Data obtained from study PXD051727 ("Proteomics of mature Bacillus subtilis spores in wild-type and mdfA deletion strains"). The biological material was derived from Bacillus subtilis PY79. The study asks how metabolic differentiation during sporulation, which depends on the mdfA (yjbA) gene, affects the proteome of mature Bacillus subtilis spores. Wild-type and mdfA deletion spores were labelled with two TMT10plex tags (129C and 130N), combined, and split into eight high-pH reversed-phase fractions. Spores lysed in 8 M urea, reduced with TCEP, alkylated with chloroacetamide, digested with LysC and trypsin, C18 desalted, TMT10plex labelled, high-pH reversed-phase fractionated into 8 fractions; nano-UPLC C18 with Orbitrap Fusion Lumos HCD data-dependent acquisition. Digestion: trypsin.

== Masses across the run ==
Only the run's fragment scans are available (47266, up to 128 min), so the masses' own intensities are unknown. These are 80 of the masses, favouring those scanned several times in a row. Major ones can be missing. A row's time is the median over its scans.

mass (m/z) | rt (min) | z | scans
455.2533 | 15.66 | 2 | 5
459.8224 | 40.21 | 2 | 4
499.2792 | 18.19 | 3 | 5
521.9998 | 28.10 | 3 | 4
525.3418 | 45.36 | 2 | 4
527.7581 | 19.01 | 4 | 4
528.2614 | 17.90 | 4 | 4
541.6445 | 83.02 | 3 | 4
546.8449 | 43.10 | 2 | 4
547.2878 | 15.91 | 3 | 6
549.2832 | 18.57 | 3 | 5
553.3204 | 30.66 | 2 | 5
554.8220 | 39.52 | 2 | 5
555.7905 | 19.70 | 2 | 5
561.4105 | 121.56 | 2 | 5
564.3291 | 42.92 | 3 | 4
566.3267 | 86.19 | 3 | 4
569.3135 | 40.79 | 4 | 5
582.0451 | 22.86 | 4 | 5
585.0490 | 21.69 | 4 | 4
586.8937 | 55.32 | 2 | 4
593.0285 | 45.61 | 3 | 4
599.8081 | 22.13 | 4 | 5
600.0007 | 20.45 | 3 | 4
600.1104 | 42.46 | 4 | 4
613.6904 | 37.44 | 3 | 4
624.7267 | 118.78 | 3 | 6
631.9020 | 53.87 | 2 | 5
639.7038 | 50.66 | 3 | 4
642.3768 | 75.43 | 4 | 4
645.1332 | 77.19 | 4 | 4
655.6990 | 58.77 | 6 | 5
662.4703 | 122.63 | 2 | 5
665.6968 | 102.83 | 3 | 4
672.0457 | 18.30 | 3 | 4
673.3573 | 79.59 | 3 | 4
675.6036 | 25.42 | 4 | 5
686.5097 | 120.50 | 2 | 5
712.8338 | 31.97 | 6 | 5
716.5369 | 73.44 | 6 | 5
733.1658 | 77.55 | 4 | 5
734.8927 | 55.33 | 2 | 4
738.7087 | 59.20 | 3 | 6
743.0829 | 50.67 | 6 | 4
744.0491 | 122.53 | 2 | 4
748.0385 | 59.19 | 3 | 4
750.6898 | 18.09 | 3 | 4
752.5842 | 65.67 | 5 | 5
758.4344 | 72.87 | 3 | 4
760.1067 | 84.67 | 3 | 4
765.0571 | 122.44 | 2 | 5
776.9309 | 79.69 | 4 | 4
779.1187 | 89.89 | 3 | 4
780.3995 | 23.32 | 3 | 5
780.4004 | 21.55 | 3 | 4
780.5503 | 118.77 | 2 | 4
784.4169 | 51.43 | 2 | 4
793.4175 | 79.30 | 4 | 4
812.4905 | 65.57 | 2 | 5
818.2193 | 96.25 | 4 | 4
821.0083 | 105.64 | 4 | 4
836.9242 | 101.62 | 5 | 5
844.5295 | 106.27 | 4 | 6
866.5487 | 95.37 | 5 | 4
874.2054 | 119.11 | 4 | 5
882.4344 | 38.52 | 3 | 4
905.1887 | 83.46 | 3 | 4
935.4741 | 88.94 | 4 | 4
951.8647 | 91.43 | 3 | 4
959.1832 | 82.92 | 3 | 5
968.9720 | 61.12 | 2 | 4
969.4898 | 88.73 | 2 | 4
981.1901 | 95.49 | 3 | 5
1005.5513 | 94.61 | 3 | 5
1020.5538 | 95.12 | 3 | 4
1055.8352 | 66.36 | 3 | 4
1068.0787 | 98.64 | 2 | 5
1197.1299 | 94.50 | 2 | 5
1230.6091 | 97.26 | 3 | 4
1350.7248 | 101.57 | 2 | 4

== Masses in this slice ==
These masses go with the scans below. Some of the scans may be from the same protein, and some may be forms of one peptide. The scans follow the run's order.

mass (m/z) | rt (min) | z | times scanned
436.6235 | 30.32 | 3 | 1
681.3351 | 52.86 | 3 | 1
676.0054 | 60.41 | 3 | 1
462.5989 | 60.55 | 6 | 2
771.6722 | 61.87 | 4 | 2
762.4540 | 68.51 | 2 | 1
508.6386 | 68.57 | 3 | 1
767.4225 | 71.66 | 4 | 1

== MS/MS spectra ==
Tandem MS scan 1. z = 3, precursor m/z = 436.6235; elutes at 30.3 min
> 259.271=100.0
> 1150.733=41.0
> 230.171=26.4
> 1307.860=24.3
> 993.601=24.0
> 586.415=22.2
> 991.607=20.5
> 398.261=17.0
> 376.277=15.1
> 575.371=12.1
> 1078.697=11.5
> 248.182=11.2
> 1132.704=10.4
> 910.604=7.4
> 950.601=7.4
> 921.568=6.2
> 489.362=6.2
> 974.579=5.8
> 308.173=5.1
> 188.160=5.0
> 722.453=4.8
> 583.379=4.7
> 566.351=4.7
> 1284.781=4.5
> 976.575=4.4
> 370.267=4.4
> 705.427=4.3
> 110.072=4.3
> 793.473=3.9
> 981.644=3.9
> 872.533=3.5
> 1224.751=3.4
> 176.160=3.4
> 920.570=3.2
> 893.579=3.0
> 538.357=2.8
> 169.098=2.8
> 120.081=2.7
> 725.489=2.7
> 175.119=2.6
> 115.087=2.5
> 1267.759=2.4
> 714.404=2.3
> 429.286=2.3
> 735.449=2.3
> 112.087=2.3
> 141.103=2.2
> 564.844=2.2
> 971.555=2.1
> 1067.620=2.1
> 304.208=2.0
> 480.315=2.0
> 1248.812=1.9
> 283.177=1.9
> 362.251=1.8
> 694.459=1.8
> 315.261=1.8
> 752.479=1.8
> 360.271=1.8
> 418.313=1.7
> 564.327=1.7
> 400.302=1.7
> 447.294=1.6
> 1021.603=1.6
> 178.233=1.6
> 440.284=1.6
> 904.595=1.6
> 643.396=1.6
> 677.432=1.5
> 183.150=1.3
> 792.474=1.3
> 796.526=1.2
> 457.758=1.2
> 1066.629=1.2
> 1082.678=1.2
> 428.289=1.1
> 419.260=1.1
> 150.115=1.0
Leading candidate: (tmt)-PAPARPLK(tmt)
Confidence in the match: 99%
Source protein: Ribokinase (rbsK, P36945)
Explained peaks: {"Imm-R-NH3": 112.087, "cleaved tag": 230.171, "y6^3+": 304.208, "a2": 370.267, "y1": 376.277, "b2": 398.261, "y6-NH3^2+": 447.294, "y2": 489.362, "a4": 538.357, "b4": 566.351, "y3": 586.415, "a5": 694.459, "b5-NH3": 705.427, "b5": 722.453, "y4-NH3": 725.489, "y5-NH3": 796.526, "y6-NH3": 893.579, "y6": 910.604, "y7": 981.644, "precursor": 1307.860}

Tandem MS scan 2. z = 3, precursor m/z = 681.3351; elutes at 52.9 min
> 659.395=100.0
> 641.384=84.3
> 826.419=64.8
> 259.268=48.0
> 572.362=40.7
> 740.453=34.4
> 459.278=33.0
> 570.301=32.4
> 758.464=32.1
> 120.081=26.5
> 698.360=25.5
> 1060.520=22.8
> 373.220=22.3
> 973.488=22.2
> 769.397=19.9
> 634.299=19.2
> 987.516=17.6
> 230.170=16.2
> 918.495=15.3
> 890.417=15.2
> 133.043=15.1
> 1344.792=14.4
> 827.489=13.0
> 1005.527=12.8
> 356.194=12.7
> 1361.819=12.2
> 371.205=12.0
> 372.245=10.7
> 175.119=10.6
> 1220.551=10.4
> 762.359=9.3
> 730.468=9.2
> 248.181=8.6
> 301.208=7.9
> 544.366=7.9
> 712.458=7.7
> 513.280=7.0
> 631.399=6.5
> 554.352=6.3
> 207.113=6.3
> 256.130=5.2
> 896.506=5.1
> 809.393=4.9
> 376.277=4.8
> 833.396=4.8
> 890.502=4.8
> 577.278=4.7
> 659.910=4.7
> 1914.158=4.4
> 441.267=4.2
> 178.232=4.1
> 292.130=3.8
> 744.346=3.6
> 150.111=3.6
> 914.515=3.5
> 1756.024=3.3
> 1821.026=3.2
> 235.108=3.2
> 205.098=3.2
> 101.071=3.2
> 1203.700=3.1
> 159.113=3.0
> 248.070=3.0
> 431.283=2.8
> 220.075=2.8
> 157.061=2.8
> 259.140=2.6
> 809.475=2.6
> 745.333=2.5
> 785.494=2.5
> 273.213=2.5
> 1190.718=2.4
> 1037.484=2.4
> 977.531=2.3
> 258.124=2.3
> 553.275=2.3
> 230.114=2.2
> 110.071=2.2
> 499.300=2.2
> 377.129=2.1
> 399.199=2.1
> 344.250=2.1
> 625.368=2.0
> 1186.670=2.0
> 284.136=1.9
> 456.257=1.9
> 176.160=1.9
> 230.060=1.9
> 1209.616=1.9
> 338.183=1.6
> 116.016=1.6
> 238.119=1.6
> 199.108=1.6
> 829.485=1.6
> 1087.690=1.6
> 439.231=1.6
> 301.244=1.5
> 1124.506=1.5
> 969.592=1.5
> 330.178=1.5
Leading candidate: (tmt)-AASLSVC(cam)SFGAQGGM(ox)PTR
Confidence in the match: 99%
Source protein: Ribokinase (rbsK, P36945)
Explained peaks: {"Imm-Q": 101.071, "Imm-F": 120.081, "Imm-C(cam)": 133.043, "y1": 175.119, "internal PT": 199.108, "internal FG": 205.098, "internal SF-CO": 207.113, "internal C(cam)S-CO": 220.075, "internal C(cam)S-H2O": 230.060, "cleaved tag": 230.170, "internal SF": 235.108, "internal C(cam)S": 248.070, "y2-NH3": 259.140, "a1": 273.213, "internal SFG": 292.130, "b1": 301.208, "a2": 344.250, "y3-NH3": 356.194, "b2": 372.245, "y3": 373.220, "a3": 431.283, "b3-H2O": 441.267, "y4-CH4SO": 456.257, "b3": 459.278, "y5-CH4SO": 513.280, "a4": 544.366, "b4-H2O": 554.352, "y6-CH4SO": 570.301, "b4": 572.362, "y5": 577.278, "a5": 631.399, "y6": 634.299, "b5-H2O": 641.384, "b5": 659.395, "y7-CH4SO": 698.360, "a6": 730.468, "b6-H2O": 740.453, "y7-H2O": 744.346, "y7-NH3": 745.333, "b6": 758.464, "y7": 762.359, "y8-CH4SO": 769.397, "y9-CH4SO": 826.419, "y8": 833.396, "y9": 890.417, "a7": 890.502, "b7": 918.495, "y10-CH4SO": 973.488, "a8": 977.531, "b8-H2O": 987.516, "b8": 1005.527, "y10": 1037.484, "y11-CH4SO": 1060.520, "b10": 1209.616, "y12-CH4SO": 1220.551}

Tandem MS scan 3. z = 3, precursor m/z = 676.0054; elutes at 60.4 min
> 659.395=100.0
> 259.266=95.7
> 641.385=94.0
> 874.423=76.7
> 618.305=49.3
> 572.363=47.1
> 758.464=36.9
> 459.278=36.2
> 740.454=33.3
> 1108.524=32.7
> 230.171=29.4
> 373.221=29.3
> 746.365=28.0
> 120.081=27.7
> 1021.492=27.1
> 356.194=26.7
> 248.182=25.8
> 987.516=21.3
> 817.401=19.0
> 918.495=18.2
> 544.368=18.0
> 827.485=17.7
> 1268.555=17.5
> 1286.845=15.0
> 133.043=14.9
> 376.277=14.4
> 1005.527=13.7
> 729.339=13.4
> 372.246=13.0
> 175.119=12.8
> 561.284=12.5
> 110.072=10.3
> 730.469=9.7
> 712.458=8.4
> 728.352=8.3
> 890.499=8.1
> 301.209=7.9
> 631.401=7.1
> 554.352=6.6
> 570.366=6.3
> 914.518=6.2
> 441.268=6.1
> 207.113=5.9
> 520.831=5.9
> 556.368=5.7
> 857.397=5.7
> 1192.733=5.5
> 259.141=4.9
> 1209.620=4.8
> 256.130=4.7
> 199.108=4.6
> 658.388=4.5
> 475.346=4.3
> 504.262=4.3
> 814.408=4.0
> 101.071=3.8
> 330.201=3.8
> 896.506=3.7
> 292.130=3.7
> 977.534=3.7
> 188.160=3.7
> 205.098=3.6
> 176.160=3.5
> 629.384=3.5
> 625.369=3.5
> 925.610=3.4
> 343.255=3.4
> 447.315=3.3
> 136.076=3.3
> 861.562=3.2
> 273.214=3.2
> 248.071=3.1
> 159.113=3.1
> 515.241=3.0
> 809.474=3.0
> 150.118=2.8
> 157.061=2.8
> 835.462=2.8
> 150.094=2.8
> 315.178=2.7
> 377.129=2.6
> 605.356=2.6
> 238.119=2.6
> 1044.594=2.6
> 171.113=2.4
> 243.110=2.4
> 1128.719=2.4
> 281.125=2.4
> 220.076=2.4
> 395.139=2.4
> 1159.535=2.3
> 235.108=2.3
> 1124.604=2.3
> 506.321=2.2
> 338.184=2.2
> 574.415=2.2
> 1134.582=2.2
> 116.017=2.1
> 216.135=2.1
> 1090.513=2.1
Compared with scan 2, this peptide measures about 15.99 Da lighter. The peaks in common include scan 2's b4, b5, b6, b7, b8, b10, y1 and y3. Shifted by that mass: scan 2's y5 to 561.284, y6 to 618.305, y7 to 746.365, y8 to 817.401, y9 to 874.423.
Leading candidate: (tmt)-AASLSVC(cam)SFGAQGGMPTR
Confidence in the match: 99%
Source protein: Ribokinase (rbsK, P36945)
Explained peaks: {"Imm-Q": 101.071, "Imm-F": 120.081, "Imm-C(cam)": 133.043, "internal PT-CO": 171.113, "y1": 175.119, "internal PT": 199.108, "internal FG": 205.098, "internal SF-CO": 207.113, "internal C(cam)S-CO": 220.076, "cleaved tag": 230.171, "internal SF": 235.108, "internal QGG": 243.110, "internal C(cam)S": 248.071, "y2-NH3": 259.141, "a1": 273.214, "internal SFG": 292.130, "b1": 301.209, "y3-NH3": 356.194, "b2": 372.246, "y3": 373.221, "internal C(cam)SF-H2O": 377.129, "internal C(cam)SF": 395.139, "b3-H2O": 441.268, "b3": 459.278, "y4": 504.262, "a4": 544.368, "b4-H2O": 554.352, "y5": 561.284, "b4": 572.363, "y6": 618.305, "a5": 631.401, "b5-H2O": 641.385, "b5": 659.395, "y7-H2O": 728.352, "y7-NH3": 729.339, "a6": 730.469, "b6-H2O": 740.454, "y7": 746.365, "b6": 758.464, "y8": 817.401, "y9-NH3": 857.397, "y9": 874.423, "a7": 890.499, "b7": 918.495, "a8": 977.534, "b8-H2O": 987.516, "b8": 1005.527, "y10": 1021.492, "y11-H2O": 1090.513, "y11": 1108.524, "b9-H2O": 1134.582, "b10": 1209.620, "y12": 1268.555}

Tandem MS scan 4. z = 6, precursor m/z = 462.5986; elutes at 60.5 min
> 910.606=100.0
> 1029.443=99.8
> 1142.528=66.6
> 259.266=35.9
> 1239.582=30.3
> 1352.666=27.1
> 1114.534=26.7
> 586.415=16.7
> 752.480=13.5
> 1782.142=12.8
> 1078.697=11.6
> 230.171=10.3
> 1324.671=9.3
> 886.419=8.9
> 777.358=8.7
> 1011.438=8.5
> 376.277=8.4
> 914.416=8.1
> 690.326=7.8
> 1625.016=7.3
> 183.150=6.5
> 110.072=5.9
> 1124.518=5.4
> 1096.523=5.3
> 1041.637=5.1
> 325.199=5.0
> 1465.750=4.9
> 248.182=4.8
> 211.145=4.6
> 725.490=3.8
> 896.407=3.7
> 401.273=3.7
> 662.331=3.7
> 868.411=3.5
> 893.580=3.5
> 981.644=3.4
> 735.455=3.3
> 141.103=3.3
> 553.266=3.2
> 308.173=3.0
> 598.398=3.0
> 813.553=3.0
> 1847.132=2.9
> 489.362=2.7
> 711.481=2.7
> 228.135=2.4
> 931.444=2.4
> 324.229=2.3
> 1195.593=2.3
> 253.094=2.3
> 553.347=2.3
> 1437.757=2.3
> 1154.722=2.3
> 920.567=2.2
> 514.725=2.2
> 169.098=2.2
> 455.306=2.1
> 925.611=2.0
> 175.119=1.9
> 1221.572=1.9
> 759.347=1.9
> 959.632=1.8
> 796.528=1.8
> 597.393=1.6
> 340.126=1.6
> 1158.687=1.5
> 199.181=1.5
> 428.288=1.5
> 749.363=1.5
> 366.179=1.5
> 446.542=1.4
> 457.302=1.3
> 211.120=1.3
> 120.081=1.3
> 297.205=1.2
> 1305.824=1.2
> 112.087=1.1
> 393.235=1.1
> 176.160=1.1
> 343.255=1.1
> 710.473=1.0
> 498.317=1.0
Relative to scan 1, this peptide measures about 1462.70 Da heavier. The peaks in common include that scan's y1, y2, y3, y6 and y7.
Leading candidate: (tmt)-YC(cam)HSHDIPIILNPAPARPLK(tmt)
Confidence in the match: 99%
Source protein: Ribokinase (rbsK, P36945)
Explained peaks: {"Imm-H": 110.072, "Imm-R-NH3": 112.087, "internal PA-CO": 141.103, "internal PA": 169.098, "internal IP-CO": 183.150, "internal IP": 211.145, "internal LN": 228.135, "cleaved tag": 230.171, "internal HD": 253.094, "internal IPI": 324.229, "internal PAR": 325.199, "internal SHD": 340.126, "internal HDI": 366.179, "y1": 376.277, "b1": 393.235, "y2": 489.362, "b2": 553.266, "y3": 586.415, "a3": 662.331, "b3": 690.326, "y4-NH3": 725.490, "a4": 749.363, "b4-H2O": 759.347, "b4": 777.358, "y5-NH3": 796.528, "y5": 813.553, "a5": 886.419, "y6-NH3": 893.580, "b5-H2O": 896.407, "y6": 910.606, "b5": 914.416, "y15-NH3^2+": 920.567, "y7": 981.644, "b6-H2O": 1011.438, "b6": 1029.443, "y8": 1078.697, "a7": 1114.534, "b7-H2O": 1124.518, "b7": 1142.528, "b8-H2O": 1221.572, "b8": 1239.582, "y10": 1305.824, "a9": 1324.671, "b9": 1352.666, "a10": 1437.757, "b10": 1465.750}

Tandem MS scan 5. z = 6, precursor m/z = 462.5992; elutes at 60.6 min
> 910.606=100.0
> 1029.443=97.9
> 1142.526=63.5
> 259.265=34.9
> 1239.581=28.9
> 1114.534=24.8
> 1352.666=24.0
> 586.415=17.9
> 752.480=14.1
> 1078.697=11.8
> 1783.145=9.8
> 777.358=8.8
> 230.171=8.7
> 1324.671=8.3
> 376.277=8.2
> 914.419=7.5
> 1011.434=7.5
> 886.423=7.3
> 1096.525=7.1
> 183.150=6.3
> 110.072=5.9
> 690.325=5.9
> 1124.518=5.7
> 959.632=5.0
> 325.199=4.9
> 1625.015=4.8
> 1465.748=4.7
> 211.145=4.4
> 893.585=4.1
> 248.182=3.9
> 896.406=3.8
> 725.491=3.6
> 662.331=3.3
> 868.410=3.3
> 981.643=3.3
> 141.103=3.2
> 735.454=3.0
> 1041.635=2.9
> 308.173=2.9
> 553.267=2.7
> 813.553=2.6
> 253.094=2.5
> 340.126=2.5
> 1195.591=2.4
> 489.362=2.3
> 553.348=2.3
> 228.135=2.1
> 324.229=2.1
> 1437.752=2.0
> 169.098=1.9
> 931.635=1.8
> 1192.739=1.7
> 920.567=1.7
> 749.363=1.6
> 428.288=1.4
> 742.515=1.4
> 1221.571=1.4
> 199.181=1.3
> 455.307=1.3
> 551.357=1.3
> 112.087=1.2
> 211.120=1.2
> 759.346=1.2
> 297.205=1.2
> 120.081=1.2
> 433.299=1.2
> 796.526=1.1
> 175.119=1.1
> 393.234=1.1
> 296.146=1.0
The same precursor as scan 4 and at about the same time. Shared peaks include that scan's b10, y1, y2, y3, y5, y6, y7 and y8.
Leading candidate: (tmt)-YC(cam)HSHDIPIILNPAPARPLK(tmt)
Confidence in the match: 99%
Source protein: Ribokinase (rbsK, P36945)
Explained peaks: {"Imm-H": 110.072, "Imm-R-NH3": 112.087, "internal PA-CO": 141.103, "internal PA": 169.098, "internal IP-CO": 183.150, "internal IP": 211.145, "internal LN": 228.135, "cleaved tag": 230.171, "internal HD": 253.094, "internal IPI": 324.229, "internal PAR": 325.199, "internal SHD": 340.126, "y1": 376.277, "b1": 393.234, "y2": 489.362, "internal PIILN": 551.357, "b2": 553.267, "y3": 586.415, "a3": 662.331, "b3": 690.325, "y4-NH3": 725.491, "y4": 742.515, "a4": 749.363, "b4-H2O": 759.346, "b4": 777.358, "y5-NH3": 796.526, "y5": 813.553, "a5": 886.423, "y6-NH3": 893.585, "b5-H2O": 896.406, "y6": 910.606, "b5": 914.419, "y15-NH3^2+": 920.567, "y7": 981.643, "b6-H2O": 1011.434, "b6": 1029.443, "y8": 1078.697, "a7": 1114.534, "b7-H2O": 1124.518, "b7": 1142.526, "y9": 1192.739, "b8-H2O": 1221.571, "b8": 1239.581, "a9": 1324.671, "b9": 1352.666, "a10": 1437.752, "b10": 1465.748}

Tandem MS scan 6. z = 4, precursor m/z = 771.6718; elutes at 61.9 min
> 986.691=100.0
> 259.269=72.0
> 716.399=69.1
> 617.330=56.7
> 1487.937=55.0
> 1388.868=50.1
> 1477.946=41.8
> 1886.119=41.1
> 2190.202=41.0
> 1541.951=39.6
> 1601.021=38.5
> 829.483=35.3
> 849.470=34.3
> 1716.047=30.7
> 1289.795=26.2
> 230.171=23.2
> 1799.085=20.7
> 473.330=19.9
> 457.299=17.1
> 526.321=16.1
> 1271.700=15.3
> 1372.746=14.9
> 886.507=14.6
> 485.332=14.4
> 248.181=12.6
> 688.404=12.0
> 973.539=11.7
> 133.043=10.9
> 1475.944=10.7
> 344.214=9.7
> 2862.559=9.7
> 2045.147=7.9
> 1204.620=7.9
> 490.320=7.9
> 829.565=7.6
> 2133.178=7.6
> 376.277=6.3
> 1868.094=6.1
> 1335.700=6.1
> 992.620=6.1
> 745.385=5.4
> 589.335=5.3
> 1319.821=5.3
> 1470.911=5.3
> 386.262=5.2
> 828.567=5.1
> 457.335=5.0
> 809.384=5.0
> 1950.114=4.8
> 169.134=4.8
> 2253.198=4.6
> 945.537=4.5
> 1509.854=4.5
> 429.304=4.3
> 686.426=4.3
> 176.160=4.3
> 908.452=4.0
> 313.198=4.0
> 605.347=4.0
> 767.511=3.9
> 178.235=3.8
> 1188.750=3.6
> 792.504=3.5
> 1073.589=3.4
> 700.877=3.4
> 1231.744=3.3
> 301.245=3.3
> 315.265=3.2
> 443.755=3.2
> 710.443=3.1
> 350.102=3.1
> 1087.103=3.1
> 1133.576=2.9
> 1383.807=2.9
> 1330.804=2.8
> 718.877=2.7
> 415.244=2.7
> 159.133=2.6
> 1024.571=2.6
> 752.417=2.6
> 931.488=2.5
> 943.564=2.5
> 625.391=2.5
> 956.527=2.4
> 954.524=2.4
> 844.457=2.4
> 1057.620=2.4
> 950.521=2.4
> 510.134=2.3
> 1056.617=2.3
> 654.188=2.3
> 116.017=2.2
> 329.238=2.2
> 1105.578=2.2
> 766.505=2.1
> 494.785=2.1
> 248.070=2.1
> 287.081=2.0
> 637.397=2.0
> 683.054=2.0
Leading candidate: (tmt)-NIC(cam)VIGSC(cam)SM(ox)DLVVTSDK(tmt)RPK(tmt) via the M+1 peak
Confidence in the match: 99%
Source protein: Ribokinase (rbsK, P36945)
Explained peaks: {"Imm-C(cam)": 133.043, "cleaved tag": 230.171, "internal SC(cam)": 248.070, "b1": 344.214, "internal SM(ox)D": 350.102, "y1": 376.277, "a2": 429.304, "b2": 457.299, "y2": 473.330, "y4-NH3^2+": 485.332, "internal C(cam)SM(ox)D": 510.134, "a3": 589.335, "b3": 617.330, "y8-NH3^2+": 686.426, "a4": 688.404, "b4": 716.399, "y10-NH3^2+": 792.504, "b5": 829.483, "b6": 886.507, "a7": 945.537, "b7": 973.539, "y4": 986.691, "a8": 1105.578, "b8": 1133.576, "y6": 1188.750, "y7": 1289.795, "y8": 1388.868, "y9-NH3": 1470.911, "y9": 1487.937, "y10": 1601.021, "y11": 1716.047, "y12-CH4SO": 1799.085, "y13-CH4SO": 1886.119, "y13": 1950.114, "y15-CH4SO": 2133.178, "y16-CH4SO": 2190.202}

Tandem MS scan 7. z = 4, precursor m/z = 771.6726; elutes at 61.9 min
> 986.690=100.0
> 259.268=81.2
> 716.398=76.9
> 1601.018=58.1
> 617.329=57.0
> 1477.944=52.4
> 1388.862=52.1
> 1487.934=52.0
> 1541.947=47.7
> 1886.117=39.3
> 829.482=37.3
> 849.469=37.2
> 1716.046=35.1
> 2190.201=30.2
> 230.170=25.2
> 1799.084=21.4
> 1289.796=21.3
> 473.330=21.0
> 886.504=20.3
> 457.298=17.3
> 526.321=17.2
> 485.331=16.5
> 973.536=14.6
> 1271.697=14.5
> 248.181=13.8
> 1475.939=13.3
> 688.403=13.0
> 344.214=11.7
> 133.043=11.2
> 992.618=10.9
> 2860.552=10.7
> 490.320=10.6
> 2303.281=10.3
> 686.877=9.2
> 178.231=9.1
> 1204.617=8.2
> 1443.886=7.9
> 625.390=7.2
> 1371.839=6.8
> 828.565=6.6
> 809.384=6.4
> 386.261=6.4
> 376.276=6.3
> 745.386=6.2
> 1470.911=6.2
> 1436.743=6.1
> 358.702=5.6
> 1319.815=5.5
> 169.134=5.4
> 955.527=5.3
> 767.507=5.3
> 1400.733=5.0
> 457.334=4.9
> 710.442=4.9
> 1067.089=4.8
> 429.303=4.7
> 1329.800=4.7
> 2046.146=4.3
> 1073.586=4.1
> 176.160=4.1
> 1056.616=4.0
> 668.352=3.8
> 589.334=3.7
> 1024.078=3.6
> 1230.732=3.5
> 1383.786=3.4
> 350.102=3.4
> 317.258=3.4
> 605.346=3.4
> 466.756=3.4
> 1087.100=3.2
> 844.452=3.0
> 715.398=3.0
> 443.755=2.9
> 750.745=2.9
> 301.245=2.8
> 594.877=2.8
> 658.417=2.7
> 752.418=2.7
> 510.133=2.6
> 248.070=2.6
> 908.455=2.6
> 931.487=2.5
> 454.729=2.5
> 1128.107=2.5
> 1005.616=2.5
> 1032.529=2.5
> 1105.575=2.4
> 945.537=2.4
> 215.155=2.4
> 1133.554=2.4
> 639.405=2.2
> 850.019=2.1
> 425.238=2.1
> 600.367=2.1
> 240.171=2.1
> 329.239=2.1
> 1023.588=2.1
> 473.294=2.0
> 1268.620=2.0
Leading candidate: (tmt)-NIC(cam)VIGSC(cam)SM(ox)DLVVTSDK(tmt)RPK(tmt) via the M+1 peak
Confidence in the match: 99%
Source protein: Ribokinase (rbsK, P36945)
Explained peaks: {"Imm-C(cam)": 133.043, "cleaved tag": 230.170, "internal SC(cam)": 248.070, "b1": 344.214, "internal SM(ox)D": 350.102, "y1": 376.276, "a2": 429.303, "b2": 457.298, "internal DK(tmt)": 473.294, "y2": 473.330, "y4-NH3^2+": 485.331, "internal C(cam)SM(ox)D": 510.133, "a3": 589.334, "y6^2+": 594.877, "b3": 617.329, "a4": 688.403, "b4": 716.398, "b5": 829.482, "y11-NH3^2+": 850.019, "b6": 886.504, "a7": 945.537, "b7-H2O": 955.527, "b7": 973.536, "y4": 986.690, "y7": 1289.796, "y8-NH3": 1371.839, "y8": 1388.862, "y9-NH3": 1470.911, "y9": 1487.934, "y10": 1601.018, "y11": 1716.046, "y12-CH4SO": 1799.084, "y13-CH4SO": 1886.117, "y14-CH4SO": 2046.146, "y16-CH4SO": 2190.201, "y17-CH4SO": 2303.281}

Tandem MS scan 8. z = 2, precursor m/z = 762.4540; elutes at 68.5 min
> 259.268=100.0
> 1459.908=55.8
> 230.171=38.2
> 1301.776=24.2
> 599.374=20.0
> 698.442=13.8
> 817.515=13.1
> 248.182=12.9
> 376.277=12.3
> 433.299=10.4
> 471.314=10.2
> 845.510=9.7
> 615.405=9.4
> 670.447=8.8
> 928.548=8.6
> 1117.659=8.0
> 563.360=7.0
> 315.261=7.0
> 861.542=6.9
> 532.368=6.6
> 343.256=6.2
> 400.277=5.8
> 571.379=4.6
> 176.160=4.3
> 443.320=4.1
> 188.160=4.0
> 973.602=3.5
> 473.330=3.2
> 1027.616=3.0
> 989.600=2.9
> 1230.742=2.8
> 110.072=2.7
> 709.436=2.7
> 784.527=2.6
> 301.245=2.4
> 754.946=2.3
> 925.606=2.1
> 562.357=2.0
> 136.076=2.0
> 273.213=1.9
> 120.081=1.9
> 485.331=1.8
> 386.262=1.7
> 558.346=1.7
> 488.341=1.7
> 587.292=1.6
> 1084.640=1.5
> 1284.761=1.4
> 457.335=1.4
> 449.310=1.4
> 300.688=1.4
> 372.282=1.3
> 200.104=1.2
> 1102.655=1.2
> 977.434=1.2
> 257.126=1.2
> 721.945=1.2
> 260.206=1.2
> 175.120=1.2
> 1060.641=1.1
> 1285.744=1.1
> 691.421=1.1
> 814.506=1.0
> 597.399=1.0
Leading candidate: (tmt)-LGAQVFM(ox)VGK(tmt)
Confidence in the match: 99%
Source protein: Ribokinase (rbsK, P36945)
Explained peaks: {"Imm-F": 120.081, "cleaved tag": 230.171, "internal GAQ": 257.126, "a1": 315.261, "b1": 343.256, "a2": 372.282, "y1": 376.277, "b2": 400.277, "y2": 433.299, "a3": 443.320, "b3": 471.314, "y3": 532.368, "a4": 571.379, "b4": 599.374, "y4-CH4SO": 615.405, "a5": 670.447, "b5": 698.442, "a6": 817.515, "b6": 845.510, "y6-CH4SO": 861.542, "b7-CH4SO": 928.548, "y7-CH4SO": 989.600, "b8-CH4SO": 1027.616, "y8-CH4SO": 1060.641, "b9-CH4SO": 1084.640, "y9-CH4SO": 1117.659}

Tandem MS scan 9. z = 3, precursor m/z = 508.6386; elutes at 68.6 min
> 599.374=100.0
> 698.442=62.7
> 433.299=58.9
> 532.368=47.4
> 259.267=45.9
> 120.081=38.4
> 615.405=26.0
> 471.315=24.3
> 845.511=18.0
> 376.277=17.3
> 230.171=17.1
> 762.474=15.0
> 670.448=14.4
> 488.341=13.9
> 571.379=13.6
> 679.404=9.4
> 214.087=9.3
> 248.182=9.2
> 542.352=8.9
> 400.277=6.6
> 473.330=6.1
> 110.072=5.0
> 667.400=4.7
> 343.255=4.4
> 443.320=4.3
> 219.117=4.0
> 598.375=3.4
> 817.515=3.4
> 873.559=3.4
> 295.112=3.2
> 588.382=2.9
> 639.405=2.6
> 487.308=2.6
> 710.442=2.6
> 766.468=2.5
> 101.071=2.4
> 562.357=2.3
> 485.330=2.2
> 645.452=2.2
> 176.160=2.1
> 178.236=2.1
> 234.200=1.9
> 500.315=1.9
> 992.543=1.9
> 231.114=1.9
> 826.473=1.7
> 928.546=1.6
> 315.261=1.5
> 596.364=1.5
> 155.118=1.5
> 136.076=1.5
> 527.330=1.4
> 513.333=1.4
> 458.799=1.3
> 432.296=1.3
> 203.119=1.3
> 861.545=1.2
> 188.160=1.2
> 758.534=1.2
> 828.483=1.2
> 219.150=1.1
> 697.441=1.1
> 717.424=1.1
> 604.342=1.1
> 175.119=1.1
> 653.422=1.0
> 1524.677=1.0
Same neutral mass as scan 8, in a different charge state and at about the same time. Recurring here: that scan's b2, b3, b4, b5, b6, y1, y2 and y3.
Leading candidate: (tmt)-LGAQVFM(ox)VGK(tmt)
Confidence in the match: 99%
Source protein: Ribokinase (rbsK, P36945)
Explained peaks: {"Imm-Q": 101.071, "Imm-F": 120.081, "cleaved tag": 230.171, "internal FM(ox)": 295.112, "a1": 315.261, "b1": 343.255, "y1": 376.277, "b2": 400.277, "y2": 433.299, "a3": 443.320, "b3": 471.315, "precursor-CH4SO^3+": 487.308, "y3": 532.368, "a4": 571.379, "b4": 599.374, "y4-CH4SO": 615.405, "a5": 670.448, "y4": 679.404, "b5": 698.442, "y5-CH4SO": 762.474, "a6": 817.515, "y5": 826.473, "b6-NH3": 828.483, "b6": 845.511, "y6-CH4SO": 861.545, "b7-CH4SO": 928.546, "b7": 992.543}

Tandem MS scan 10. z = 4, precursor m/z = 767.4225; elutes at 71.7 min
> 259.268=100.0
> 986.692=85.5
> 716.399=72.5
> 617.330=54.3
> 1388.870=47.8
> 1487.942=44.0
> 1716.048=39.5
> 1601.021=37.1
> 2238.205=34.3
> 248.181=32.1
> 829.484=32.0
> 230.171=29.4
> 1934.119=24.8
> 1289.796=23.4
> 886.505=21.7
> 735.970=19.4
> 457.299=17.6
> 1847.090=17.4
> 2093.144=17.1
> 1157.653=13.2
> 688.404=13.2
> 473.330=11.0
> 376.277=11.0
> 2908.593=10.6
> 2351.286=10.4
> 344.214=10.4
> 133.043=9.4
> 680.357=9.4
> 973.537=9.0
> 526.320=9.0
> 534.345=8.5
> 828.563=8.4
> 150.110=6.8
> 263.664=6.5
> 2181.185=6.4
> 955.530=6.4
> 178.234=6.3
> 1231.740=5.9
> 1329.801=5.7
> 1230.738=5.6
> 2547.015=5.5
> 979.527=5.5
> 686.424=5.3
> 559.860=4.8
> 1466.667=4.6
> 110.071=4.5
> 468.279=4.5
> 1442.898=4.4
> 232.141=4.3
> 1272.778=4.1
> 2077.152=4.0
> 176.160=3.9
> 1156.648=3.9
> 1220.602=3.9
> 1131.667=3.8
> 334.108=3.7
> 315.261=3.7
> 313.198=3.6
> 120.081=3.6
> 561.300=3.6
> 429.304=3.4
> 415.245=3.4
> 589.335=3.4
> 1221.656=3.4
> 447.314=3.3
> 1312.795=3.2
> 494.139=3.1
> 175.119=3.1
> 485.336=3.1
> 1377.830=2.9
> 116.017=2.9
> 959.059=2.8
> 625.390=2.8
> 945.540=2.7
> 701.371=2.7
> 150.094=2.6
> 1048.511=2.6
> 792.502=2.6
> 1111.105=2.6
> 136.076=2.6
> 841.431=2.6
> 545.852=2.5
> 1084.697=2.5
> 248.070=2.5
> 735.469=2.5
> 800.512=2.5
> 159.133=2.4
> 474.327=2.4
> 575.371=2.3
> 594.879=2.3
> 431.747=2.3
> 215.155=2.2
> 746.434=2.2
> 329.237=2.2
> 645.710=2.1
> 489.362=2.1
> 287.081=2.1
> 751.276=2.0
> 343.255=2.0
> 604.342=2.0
Leading candidate: (tmt)-NIC(cam)VIGSC(cam)SMDLVVTSDK(tmt)RPK(tmt)
Confidence in the match: 99%
Source protein: Ribokinase (rbsK, P36945)
Explained peaks: {"Imm-C(cam)": 133.043, "cleaved tag": 230.171, "internal SC(cam)": 248.070, "internal SMD": 334.108, "b1": 344.214, "y1": 376.277, "a2": 429.304, "b2": 457.299, "y2": 473.330, "y4-NH3^2+": 485.336, "internal C(cam)SMD": 494.139, "y10^3+": 534.345, "a3": 589.335, "y6^2+": 594.879, "b3": 617.330, "y8-NH3^2+": 686.424, "a4": 688.404, "b4": 716.399, "y9-H2O^2+": 735.469, "y10-NH3^2+": 792.502, "b5": 829.484, "b6": 886.505, "a7": 945.540, "b7-H2O": 955.530, "y13-NH3^2+": 959.059, "b7": 973.537, "y4": 986.692, "y5-NH3": 1084.697, "b9": 1220.602, "y7-NH3": 1272.778, "y7": 1289.796, "y8": 1388.870, "b11": 1466.667, "y9": 1487.942, "y10": 1601.021, "y11": 1716.048, "y12": 1847.090, "y13": 1934.119, "y15": 2181.185, "y16": 2238.205, "y17": 2351.286}

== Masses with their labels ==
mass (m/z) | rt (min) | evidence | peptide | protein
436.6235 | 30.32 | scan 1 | (tmt)-PAPARPLK(tmt) | rbsK
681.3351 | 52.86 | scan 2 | (tmt)-AASLSVC(cam)SFGAQGGM(ox)PTR | rbsK
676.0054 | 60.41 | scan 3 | (tmt)-AASLSVC(cam)SFGAQGGMPTR | rbsK
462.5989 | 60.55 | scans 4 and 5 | (tmt)-YC(cam)HSHDIPIILNPAPARPLK(tmt) | rbsK
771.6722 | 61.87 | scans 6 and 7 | (tmt)-NIC(cam)VIGSC(cam)SM(ox)DLVVTSDK(tmt)RPK(tmt) via the M+1 peak | rbsK
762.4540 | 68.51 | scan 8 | (tmt)-LGAQVFM(ox)VGK(tmt) | rbsK
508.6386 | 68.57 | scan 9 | (tmt)-LGAQVFM(ox)VGK(tmt) | rbsK
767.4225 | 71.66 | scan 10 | (tmt)-NIC(cam)VIGSC(cam)SMDLVVTSDK(tmt)RPK(tmt) | rbsK

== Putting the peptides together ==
- Scans 1, 2, 3, 4, 5, 6, 7, 8, 9 and 10: 5 peptides of Ribokinase (rbsK, P36945). These scans cover residues 3-23, 51-60, 151-170 and 268-285 of its 293 residues.